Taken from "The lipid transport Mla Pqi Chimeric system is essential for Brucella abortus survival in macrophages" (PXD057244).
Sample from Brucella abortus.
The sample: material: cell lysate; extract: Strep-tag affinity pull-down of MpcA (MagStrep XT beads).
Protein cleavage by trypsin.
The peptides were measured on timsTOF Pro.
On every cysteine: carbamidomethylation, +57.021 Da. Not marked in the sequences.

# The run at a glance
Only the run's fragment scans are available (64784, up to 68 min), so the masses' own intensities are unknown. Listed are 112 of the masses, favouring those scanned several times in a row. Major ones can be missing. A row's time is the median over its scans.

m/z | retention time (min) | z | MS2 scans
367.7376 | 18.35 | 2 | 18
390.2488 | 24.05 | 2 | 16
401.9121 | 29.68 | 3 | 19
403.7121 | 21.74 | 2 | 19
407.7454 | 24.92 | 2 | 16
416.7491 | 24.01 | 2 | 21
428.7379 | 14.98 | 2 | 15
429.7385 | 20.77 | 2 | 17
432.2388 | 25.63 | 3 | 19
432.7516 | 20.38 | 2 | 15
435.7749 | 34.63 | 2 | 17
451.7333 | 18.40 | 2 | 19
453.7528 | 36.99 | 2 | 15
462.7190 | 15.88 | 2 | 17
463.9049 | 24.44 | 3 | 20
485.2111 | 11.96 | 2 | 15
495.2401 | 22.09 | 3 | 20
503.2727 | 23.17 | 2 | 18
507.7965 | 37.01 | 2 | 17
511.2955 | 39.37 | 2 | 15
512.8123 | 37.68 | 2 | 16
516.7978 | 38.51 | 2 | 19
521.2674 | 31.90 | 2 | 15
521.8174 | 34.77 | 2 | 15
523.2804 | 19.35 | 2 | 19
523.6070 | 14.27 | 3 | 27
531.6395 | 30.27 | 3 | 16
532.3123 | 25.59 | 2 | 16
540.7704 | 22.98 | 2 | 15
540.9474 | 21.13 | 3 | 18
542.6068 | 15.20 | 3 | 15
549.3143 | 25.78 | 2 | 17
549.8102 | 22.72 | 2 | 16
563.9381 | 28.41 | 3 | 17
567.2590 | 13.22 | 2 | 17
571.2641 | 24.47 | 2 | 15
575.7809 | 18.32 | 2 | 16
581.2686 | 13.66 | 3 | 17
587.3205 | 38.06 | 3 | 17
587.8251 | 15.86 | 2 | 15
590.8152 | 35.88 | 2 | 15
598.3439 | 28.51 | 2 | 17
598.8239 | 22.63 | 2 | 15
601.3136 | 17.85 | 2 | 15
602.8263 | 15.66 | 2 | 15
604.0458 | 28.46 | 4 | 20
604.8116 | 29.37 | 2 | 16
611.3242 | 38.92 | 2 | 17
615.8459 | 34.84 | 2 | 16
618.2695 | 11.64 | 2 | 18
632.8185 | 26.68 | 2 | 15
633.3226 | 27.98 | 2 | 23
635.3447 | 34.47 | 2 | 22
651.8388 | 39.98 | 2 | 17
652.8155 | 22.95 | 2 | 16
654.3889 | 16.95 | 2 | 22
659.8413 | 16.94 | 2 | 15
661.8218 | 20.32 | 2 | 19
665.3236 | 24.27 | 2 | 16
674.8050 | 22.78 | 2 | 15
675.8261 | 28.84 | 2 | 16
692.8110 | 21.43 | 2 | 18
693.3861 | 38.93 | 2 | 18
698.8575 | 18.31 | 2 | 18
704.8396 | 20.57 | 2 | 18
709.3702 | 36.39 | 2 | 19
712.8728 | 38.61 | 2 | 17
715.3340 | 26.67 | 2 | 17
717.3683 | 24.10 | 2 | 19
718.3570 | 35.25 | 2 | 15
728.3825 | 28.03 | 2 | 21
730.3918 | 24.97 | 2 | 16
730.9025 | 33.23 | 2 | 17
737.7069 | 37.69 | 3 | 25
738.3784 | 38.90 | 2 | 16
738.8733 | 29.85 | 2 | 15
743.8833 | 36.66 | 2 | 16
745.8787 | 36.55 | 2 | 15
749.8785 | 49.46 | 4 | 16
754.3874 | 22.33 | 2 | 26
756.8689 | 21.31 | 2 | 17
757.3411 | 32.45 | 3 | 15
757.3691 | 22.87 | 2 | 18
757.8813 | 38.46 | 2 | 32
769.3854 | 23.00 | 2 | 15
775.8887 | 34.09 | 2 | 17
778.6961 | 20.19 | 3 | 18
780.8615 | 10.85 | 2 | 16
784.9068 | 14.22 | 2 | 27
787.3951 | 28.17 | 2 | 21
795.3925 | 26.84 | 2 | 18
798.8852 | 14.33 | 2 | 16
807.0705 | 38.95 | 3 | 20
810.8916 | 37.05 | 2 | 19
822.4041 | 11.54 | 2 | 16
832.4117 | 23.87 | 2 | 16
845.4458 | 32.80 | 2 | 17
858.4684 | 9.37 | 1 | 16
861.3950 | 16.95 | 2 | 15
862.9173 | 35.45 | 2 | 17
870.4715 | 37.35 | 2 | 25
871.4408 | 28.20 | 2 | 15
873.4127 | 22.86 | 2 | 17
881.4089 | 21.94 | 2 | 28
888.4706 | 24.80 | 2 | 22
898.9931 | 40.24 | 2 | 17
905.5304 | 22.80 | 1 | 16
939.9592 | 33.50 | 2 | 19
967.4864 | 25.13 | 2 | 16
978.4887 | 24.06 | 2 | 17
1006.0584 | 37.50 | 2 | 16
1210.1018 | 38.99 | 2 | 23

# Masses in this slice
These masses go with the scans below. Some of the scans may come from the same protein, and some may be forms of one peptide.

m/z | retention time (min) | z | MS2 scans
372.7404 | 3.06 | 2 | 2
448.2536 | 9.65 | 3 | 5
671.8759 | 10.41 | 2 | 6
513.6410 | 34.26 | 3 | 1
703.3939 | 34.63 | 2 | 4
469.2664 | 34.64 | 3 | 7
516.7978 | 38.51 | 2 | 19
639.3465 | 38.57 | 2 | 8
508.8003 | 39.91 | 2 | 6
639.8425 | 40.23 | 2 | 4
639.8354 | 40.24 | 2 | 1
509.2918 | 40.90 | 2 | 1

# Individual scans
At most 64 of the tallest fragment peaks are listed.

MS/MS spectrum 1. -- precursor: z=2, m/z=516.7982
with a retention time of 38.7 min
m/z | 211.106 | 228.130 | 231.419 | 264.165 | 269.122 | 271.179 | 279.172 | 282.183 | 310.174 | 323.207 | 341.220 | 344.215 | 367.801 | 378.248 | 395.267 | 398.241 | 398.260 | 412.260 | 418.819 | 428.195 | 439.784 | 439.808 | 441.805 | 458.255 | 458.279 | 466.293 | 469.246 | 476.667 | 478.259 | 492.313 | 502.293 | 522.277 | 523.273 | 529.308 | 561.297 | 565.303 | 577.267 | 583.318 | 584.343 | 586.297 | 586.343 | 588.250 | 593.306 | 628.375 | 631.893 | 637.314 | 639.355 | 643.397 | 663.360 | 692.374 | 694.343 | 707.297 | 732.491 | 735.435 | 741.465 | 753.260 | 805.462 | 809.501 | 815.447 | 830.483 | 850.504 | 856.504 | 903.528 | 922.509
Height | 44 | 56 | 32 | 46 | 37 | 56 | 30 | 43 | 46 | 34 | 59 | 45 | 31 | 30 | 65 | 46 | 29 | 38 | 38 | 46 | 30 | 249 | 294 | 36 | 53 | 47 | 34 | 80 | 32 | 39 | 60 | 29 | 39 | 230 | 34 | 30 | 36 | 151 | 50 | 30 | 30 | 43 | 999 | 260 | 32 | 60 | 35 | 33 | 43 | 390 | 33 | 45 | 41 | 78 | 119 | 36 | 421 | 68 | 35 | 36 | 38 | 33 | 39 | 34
Possible peptides:
1) LNLVASM(ox)IR, 99%
Peak labels:
ion	m/z
b2-NH3	211.106
b2	228.130
y2-NH3	271.179
b3-H2O	323.207
b3	341.220
internal NLVA	398.241
y4	522.277
y5-CH4SO	529.308
y5	593.306
y6-CH4SO	628.375
y6	692.374
y7-CH4SO	741.465
y7	805.462

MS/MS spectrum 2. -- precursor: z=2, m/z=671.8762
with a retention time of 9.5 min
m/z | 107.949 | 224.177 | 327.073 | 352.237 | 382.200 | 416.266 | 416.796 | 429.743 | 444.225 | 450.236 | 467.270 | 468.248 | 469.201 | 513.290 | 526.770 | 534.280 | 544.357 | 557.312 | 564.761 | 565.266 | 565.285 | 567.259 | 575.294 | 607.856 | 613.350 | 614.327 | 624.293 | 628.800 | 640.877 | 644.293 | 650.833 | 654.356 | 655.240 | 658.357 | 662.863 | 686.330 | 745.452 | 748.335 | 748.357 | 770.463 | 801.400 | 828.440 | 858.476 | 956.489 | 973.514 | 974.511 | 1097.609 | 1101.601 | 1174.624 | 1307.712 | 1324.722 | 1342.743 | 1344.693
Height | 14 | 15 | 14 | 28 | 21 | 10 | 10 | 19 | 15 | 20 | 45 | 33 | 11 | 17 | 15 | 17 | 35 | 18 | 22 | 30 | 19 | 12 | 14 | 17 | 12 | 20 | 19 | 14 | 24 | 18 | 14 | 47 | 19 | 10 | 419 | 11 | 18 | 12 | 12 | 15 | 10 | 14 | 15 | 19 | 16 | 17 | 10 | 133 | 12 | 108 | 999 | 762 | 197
Possible peptides:
1) QLKDNEAKAVAR, 99%
Peak labels:
ion	m/z
b3-H2O	352.237
y4	416.266
y8^2	429.743
b4-H2O	467.270
b4-NH3	468.248
y5	544.357
y11^2	607.856
p-H2O^2	662.863
y8	858.476
y9-NH3	956.489
y9	973.514
y9 iso1	974.511
b10	1097.609
y10	1101.601
p	1342.743

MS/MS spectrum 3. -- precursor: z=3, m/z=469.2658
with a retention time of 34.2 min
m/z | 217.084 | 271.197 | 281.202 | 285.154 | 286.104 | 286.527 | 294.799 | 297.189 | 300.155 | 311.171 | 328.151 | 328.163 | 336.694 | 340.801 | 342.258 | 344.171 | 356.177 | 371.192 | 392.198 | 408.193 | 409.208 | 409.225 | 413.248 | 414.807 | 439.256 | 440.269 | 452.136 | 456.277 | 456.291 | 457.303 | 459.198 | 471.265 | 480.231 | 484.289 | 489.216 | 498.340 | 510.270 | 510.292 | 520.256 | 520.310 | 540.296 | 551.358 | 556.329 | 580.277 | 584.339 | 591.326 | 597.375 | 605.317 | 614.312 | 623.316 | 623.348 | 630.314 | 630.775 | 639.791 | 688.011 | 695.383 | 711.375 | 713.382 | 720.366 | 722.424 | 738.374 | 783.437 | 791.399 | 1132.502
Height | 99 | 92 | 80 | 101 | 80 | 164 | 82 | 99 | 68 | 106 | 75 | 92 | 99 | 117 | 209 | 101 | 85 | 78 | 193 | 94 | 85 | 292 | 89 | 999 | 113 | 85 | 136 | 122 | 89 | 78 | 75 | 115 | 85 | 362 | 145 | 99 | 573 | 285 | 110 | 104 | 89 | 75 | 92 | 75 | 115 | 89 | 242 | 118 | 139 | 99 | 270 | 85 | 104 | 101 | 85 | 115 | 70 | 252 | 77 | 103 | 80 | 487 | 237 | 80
Possible peptides:
1) KVNAALADLTFSR, 99%
Peak labels:
ion	m/z
internal VNA	285.154
internal LAD	300.155
internal ALAD	371.192
y3-NH3	392.198
y3	409.225
b4	413.248
a5	456.291
b5	484.289
y4	510.270
b6	597.375
y5	623.348
y6-H2O	720.366
y6	738.374
b8	783.437
y7-H2O	791.399

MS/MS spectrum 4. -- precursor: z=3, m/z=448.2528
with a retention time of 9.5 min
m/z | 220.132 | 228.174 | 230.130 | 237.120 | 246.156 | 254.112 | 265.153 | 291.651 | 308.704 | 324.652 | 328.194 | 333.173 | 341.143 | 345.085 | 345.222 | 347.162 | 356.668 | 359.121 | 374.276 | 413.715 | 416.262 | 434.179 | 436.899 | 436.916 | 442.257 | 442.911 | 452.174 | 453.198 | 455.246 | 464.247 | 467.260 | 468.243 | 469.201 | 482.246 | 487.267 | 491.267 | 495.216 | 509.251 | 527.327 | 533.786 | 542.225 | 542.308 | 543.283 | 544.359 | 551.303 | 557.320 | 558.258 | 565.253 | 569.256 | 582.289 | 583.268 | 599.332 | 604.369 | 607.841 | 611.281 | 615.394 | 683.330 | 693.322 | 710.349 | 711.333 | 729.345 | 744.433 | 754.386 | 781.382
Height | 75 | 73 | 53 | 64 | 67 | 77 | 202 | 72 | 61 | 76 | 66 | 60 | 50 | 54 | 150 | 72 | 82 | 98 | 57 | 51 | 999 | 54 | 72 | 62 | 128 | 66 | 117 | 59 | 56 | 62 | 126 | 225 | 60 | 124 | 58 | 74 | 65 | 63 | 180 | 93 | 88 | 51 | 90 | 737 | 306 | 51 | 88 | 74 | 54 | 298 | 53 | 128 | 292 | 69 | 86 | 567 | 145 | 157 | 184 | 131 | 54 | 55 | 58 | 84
Possible peptides:
1) QLKDNEAKAVAR, 99%
Peak labels:
ion	m/z
y2	246.156
b5-NH3^2	291.651
y3-NH3	328.194
y3	345.222
internal DNE	359.121
y4	416.262
p-H2O^3	442.257
b8-H2O^2	455.246
b8^2	464.247
b4-H2O	467.260
b4-NH3	468.243
y5-NH3	527.327
y10-H2O^2	542.308
y5	544.359
y10^2	551.303
b5-NH3	582.289
y11-NH3^2	599.332
y11^2	607.841
y6	615.394
b6-H2O	710.349
b6-NH3	711.333
y7	744.433
b7-H2O	781.382

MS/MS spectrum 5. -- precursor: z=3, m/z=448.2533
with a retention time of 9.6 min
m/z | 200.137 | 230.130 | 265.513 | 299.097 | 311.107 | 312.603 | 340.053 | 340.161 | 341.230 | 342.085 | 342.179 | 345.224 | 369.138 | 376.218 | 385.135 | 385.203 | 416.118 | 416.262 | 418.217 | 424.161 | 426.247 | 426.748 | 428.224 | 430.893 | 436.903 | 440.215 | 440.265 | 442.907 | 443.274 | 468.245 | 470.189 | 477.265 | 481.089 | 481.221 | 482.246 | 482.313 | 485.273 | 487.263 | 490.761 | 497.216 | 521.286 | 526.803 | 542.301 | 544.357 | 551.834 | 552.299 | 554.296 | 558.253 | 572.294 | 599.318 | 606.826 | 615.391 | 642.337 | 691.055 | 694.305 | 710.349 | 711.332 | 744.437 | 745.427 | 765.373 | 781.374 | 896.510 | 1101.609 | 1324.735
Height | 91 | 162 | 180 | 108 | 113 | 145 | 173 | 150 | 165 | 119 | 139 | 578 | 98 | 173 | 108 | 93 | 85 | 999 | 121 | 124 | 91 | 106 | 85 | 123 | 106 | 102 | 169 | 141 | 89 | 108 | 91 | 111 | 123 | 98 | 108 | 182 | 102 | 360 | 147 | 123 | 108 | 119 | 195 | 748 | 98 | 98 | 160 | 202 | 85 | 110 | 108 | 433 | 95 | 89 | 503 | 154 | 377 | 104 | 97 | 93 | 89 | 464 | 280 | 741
The same neutral mass as scan 2, at another charge and at about the same time. Shared peaks include scan 2's y4, y5 and y10.
Possible peptides:
1) QLKDNEAKAVAR, 99%
Peak labels:
ion	m/z
y3	345.224
y4	416.262
b4-NH3	468.245
b4	485.273
y9^2	487.263
b9-H2O^2	490.761
y10-H2O^2	542.301
y5	544.357
b5	599.318
y6	615.391
b6-H2O	710.349
b6-NH3	711.332
y7	744.437
b7-H2O	781.374
y10	1101.609

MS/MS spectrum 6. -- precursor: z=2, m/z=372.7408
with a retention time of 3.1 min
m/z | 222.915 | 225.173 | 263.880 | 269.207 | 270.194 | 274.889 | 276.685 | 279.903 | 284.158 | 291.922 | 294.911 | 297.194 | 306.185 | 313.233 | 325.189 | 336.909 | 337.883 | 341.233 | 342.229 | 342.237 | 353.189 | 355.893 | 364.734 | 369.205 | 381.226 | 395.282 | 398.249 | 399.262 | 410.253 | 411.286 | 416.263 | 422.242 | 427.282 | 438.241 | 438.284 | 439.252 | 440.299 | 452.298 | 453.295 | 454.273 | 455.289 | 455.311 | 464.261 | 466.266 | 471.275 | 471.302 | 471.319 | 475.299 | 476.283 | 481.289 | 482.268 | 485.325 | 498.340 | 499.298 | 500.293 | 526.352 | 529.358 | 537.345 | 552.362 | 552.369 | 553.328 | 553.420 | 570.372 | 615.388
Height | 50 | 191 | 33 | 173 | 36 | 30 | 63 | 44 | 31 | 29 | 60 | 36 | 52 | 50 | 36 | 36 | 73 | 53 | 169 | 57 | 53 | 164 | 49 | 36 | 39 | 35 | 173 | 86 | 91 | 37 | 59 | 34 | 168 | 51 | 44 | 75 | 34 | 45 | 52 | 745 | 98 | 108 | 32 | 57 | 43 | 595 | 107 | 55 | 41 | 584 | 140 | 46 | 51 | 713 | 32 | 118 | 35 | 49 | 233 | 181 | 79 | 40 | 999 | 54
Possible peptides:
1) RIAGTVK, 65%
2) other, 35%
Peak labels:
ion	m/z
b2	270.194
a3	313.233
b3	341.233
b4-NH3	381.226
b4	398.249
a5	471.302
b5-H2O	481.289
b5-NH3	482.268
b5	499.298
y6-H2O	570.372

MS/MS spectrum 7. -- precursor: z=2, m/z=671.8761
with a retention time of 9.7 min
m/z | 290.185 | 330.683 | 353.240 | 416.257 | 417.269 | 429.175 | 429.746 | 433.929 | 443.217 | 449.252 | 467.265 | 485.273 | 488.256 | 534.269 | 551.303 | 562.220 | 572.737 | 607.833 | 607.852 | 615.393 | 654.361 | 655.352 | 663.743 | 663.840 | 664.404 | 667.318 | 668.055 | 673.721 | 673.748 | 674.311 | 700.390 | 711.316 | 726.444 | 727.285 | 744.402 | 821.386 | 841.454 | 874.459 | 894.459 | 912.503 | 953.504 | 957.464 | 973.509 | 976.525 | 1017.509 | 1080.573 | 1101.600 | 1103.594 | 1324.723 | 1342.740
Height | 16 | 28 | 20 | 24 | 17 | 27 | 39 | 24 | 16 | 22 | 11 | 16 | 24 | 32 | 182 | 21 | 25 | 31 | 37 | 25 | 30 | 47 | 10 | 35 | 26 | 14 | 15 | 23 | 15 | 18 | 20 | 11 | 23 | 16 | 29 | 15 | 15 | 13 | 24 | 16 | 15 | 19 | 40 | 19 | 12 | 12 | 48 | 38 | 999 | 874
Same precursor as scan 2 and at about the same time. Shared peaks include that scan's y4, y8^2, y9, y10 and y11^2.
Possible peptides:
1) QLKDNEAKAVAR, 90%
Peak labels:
ion	m/z
y4	416.257
y8^2	429.746
b4-H2O	467.265
b4	485.273
y10^2	551.303
y11^2	607.852
y6	615.393
y8-NH3	841.454
y9	973.509
b10-NH3	1080.573
y10	1101.600
p	1342.740

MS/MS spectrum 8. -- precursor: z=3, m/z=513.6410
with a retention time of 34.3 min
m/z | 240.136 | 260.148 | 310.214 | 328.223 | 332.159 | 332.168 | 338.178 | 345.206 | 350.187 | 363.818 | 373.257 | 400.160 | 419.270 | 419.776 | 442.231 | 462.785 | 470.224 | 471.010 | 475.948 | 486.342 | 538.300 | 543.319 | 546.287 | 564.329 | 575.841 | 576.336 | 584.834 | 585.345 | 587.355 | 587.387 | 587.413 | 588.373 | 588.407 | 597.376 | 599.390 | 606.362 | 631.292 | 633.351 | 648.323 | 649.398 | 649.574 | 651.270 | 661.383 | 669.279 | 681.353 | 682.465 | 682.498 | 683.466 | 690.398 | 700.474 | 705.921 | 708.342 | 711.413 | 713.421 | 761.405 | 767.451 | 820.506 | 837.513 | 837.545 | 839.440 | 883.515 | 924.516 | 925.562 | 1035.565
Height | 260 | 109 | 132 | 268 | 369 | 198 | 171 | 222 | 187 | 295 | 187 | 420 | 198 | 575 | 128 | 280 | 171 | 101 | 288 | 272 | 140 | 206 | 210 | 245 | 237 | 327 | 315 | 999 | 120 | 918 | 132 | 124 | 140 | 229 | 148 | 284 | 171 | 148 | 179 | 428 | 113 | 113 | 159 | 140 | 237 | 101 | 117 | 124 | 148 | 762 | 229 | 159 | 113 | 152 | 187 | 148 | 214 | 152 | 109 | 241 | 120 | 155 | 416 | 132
Possible peptides:
1) IEKPFSHLTIVVR, 99%
Peak labels:
ion	m/z
internal LTI-H2O	310.214
internal LTI	328.223
internal PFS	332.159
y3	373.257
y7^2	419.270
y8^2	462.785
y12^3	475.948
y4	486.342
y10-H2O^2	575.841
y10-NH3^2	576.336
y10^2	584.834
y5	587.387
y6-H2O	682.465
y6	700.474
y12^2	713.421
y7-NH3	820.506
y7	837.545
b7	839.440
b9-H2O	1035.565

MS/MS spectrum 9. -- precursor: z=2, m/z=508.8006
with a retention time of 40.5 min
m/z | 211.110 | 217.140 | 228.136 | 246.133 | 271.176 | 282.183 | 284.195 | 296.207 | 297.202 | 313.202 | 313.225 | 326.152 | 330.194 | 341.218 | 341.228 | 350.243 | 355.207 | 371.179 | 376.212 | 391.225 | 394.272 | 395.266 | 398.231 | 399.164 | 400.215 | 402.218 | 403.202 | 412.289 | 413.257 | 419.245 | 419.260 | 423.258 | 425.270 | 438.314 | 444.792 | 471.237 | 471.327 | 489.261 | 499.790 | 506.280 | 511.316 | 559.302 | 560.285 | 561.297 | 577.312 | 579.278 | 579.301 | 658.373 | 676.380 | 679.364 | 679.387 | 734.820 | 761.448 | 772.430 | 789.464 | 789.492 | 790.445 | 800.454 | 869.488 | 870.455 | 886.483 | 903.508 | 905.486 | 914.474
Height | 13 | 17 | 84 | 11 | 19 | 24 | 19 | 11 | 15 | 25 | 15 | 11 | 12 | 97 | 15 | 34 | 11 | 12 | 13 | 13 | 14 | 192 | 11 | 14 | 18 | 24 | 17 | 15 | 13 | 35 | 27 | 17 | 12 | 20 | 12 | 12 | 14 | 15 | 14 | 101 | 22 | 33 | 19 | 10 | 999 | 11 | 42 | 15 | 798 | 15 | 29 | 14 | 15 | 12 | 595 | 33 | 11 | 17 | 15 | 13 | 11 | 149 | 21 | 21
Relative to scan 1, the neutral mass is about 16.00 Da lighter. The peaks in common include that scan's b2 and b3. Shifted by that mass: scan 1's y4 to 506.280, y5 to 577.312, y6 to 676.380, y7 to 789.464.
Possible peptides:
1) LNLVASMIR, 99%
Peak labels:
ion	m/z
b2-NH3	211.110
b2	228.136
y2-NH3	271.176
internal LVA	284.195
a3	313.225
b3	341.218
y3-NH3	402.218
internal ASMI	403.202
y3	419.245
b4-NH3	423.258
p-H2O^2	499.790
y4	506.280
y5-H2O	559.302
y5-NH3	560.285
y5	577.312
y6-H2O	658.373
y6	676.380
y7-NH3	772.430
y7	789.464
y8-NH3	886.483
y8	903.508

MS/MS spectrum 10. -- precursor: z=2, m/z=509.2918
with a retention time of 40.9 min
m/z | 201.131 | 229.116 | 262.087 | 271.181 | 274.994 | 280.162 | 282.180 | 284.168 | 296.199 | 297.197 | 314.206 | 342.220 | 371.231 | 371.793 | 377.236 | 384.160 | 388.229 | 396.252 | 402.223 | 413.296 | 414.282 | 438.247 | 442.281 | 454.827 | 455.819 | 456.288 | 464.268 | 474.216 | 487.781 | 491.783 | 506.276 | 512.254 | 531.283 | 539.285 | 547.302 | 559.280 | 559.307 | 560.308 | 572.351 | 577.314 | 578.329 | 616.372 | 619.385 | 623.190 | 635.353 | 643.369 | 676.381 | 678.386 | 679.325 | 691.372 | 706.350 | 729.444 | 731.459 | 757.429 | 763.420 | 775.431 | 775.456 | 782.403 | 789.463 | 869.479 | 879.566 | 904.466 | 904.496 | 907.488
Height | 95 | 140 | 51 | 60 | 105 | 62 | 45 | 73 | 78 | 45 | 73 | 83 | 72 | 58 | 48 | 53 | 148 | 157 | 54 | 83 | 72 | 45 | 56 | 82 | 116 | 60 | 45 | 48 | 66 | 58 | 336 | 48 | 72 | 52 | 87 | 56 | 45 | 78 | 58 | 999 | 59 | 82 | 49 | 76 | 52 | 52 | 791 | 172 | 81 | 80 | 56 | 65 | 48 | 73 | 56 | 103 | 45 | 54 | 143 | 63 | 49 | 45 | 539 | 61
Against scan 9, the neutral mass is about 0.98 Da heavier. The peaks in common include that scan's y4, y5, y6 and y7. Shifted by that mass: that scan's b2 to 229.116, y8 to 904.496.
Possible peptides:
1) LN(deam)LVASMIR, 99%
Peak labels:
ion	m/z
b2	229.116
y2-NH3	271.181
a3	314.206
internal LVAS	371.231
y3-NH3	402.223
y4	506.276
y5-H2O	559.307
y5	577.314
y6	676.381
y7	789.463
y8	904.496

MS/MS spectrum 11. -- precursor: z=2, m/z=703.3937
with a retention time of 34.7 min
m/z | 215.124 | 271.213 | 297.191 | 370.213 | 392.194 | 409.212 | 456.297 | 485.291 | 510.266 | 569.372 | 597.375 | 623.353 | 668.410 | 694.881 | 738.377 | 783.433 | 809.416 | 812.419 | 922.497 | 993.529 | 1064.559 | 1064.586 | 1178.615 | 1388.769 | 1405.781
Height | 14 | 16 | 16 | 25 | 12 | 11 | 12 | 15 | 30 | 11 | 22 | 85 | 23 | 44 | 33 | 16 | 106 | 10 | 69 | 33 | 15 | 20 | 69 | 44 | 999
Same neutral mass as scan 3, in a different charge state and at about the same time. The peaks in common include that scan's b6, b8, y4, y5 and y6.
Possible peptides:
1) KVNAALADLTFSR, 99%
Peak labels:
ion	m/z
y3-NH3	392.194
y3	409.212
y4	510.266
a6	569.372
b6	597.375
y5	623.353
b7	668.410
p-NH3^2	694.881
y6	738.377
b8	783.433
y7	809.416
y8	922.497
y9	993.529
y10	1064.586
y11	1178.615
p	1405.781

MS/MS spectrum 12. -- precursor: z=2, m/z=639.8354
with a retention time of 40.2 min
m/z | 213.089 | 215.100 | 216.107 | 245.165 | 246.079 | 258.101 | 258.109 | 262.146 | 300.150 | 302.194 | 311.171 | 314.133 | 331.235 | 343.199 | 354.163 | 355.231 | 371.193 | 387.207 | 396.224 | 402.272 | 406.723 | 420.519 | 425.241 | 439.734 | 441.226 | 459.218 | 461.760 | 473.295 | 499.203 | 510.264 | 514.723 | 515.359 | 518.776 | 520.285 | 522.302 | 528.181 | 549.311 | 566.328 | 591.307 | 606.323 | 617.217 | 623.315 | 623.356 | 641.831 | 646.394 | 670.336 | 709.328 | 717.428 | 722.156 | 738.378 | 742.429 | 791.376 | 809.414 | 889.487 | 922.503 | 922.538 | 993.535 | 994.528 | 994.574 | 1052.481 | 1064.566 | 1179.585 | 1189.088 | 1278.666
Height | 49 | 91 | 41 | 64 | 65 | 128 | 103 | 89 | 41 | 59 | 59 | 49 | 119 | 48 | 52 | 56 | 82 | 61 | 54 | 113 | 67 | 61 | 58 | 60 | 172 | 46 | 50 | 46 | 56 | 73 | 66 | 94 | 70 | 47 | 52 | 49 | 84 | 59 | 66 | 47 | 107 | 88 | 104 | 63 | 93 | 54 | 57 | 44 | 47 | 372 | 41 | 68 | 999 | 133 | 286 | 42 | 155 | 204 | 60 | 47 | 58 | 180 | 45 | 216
Relative to scan 11, the neutral mass is about 127.12 Da lighter. Shared peaks include that scan's y4, y5, y6, y7, y8, y9 and y10.
Possible peptides:
1) VN(deam)AALADLTFSR, 98%
Peak labels:
ion	m/z
b2	215.100
internal N(deam)AA	258.109
y2	262.146
internal N(deam)AAL	371.193
y8^2	461.760
y4	510.264
y5-NH3	606.323
y5	623.356
y6	738.378
y7	809.414
y8	922.503
y9	993.535
y10	1064.566
y11	1179.585
p	1278.666

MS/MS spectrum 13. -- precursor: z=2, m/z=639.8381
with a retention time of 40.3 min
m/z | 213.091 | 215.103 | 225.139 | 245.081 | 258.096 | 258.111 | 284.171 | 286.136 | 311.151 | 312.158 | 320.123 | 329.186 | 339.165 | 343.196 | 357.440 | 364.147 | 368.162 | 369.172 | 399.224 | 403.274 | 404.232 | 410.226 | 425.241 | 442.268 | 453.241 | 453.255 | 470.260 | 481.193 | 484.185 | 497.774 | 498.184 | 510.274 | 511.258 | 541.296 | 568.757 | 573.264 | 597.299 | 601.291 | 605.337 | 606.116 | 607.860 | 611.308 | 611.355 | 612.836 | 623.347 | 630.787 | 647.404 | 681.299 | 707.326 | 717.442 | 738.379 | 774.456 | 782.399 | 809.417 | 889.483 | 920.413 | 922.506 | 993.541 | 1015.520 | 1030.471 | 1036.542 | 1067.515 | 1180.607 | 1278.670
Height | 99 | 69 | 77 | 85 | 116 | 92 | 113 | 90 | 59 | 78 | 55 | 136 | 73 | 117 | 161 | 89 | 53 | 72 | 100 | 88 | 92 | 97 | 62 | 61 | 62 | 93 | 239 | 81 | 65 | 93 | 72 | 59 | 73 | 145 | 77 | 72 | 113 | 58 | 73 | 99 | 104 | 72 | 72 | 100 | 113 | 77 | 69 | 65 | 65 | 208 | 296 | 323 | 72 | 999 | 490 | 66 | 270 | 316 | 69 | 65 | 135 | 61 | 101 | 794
Same precursor as scan 12 and at about the same time. Recurring here: that scan's b2, y4, y5, y6, y7, y8 and y9.
Possible peptides:
1) VN(deam)AALADLTFSR, 98%
Peak labels:
ion	m/z
b2	215.103
internal N(deam)AA	258.111
b3	286.136
b4-H2O	339.165
a5	442.268
b5-NH3	453.241
b5	470.260
y4	510.274
b6	541.296
y5-H2O	605.337
y5	623.347
y6	738.379
y7	809.417
y8	922.506
y9	993.541
p	1278.670

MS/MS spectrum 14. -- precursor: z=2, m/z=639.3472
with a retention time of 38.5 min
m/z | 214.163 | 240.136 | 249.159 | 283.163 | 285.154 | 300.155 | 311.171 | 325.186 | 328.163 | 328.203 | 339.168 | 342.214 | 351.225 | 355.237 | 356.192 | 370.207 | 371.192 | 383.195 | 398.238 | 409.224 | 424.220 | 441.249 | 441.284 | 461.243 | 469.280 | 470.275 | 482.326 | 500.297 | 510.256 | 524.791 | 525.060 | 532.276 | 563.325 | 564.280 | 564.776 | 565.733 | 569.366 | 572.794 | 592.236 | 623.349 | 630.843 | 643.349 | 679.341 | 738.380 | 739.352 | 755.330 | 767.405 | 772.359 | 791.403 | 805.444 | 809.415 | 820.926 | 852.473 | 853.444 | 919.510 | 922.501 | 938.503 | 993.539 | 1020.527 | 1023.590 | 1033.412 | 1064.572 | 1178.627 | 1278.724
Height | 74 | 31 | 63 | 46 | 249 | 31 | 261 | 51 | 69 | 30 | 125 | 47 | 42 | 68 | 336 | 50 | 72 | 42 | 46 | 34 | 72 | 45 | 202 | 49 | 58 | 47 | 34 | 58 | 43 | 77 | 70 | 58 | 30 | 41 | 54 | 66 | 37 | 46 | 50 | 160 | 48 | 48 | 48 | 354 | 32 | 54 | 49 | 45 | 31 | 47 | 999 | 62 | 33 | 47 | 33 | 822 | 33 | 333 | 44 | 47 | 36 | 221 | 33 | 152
Against scan 12, this peptide measures about 0.98 Da lighter. Recurring here: that scan's y5, y6, y7, y8, y9 and y10. Shifted by that mass: scan 12's y11 to 1178.627.
Possible peptides:
1) VNAALADLTFSR, 99%
Peak labels:
ion	m/z
b3	285.154
internal LAD	300.155
b4-NH3	339.168
b4	356.192
internal NAAL	370.207
internal ALAD	371.192
y3	409.224
a5	441.284
b5	469.280
y5	623.349
p-NH3^2	630.843
y6	738.380
y7-H2O	791.403
y7	809.415
y8	922.501
y9	993.539
y10	1064.572
y11	1178.627

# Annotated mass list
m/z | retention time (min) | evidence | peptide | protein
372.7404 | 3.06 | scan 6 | RIAGTVK (uncertain) | rplV, if the peptide is right
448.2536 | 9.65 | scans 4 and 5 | QLKDNEAKAVAR | rplV
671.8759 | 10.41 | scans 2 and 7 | QLKDNEAKAVAR | rplV
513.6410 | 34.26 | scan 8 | IEKPFSHLTIVVR | rplV
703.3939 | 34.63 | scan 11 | KVNAALADLTFSR | rplV
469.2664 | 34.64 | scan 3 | KVNAALADLTFSR | rplV
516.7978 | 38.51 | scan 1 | LNLVASM(ox)IR | rplV
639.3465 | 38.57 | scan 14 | VNAALADLTFSR | rplV
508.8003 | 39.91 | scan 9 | LNLVASMIR | rplV
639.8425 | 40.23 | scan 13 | VN(deam)AALADLTFSR | rplV
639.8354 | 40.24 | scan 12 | VN(deam)AALADLTFSR | rplV
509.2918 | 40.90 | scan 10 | LN(deam)LVASMIR | rplV

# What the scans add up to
- Scans 1, 2, 3, 4, 5, 7, 8, 9, 10, 11, 12, 13 and 14: 5 peptides of Large ribosomal subunit protein uL22 (rplV, Q57CR3). These scans cover residues 9-20, 29-37, 40-52 and 108-120 of its 129 residues. Scan 6 may belong here too.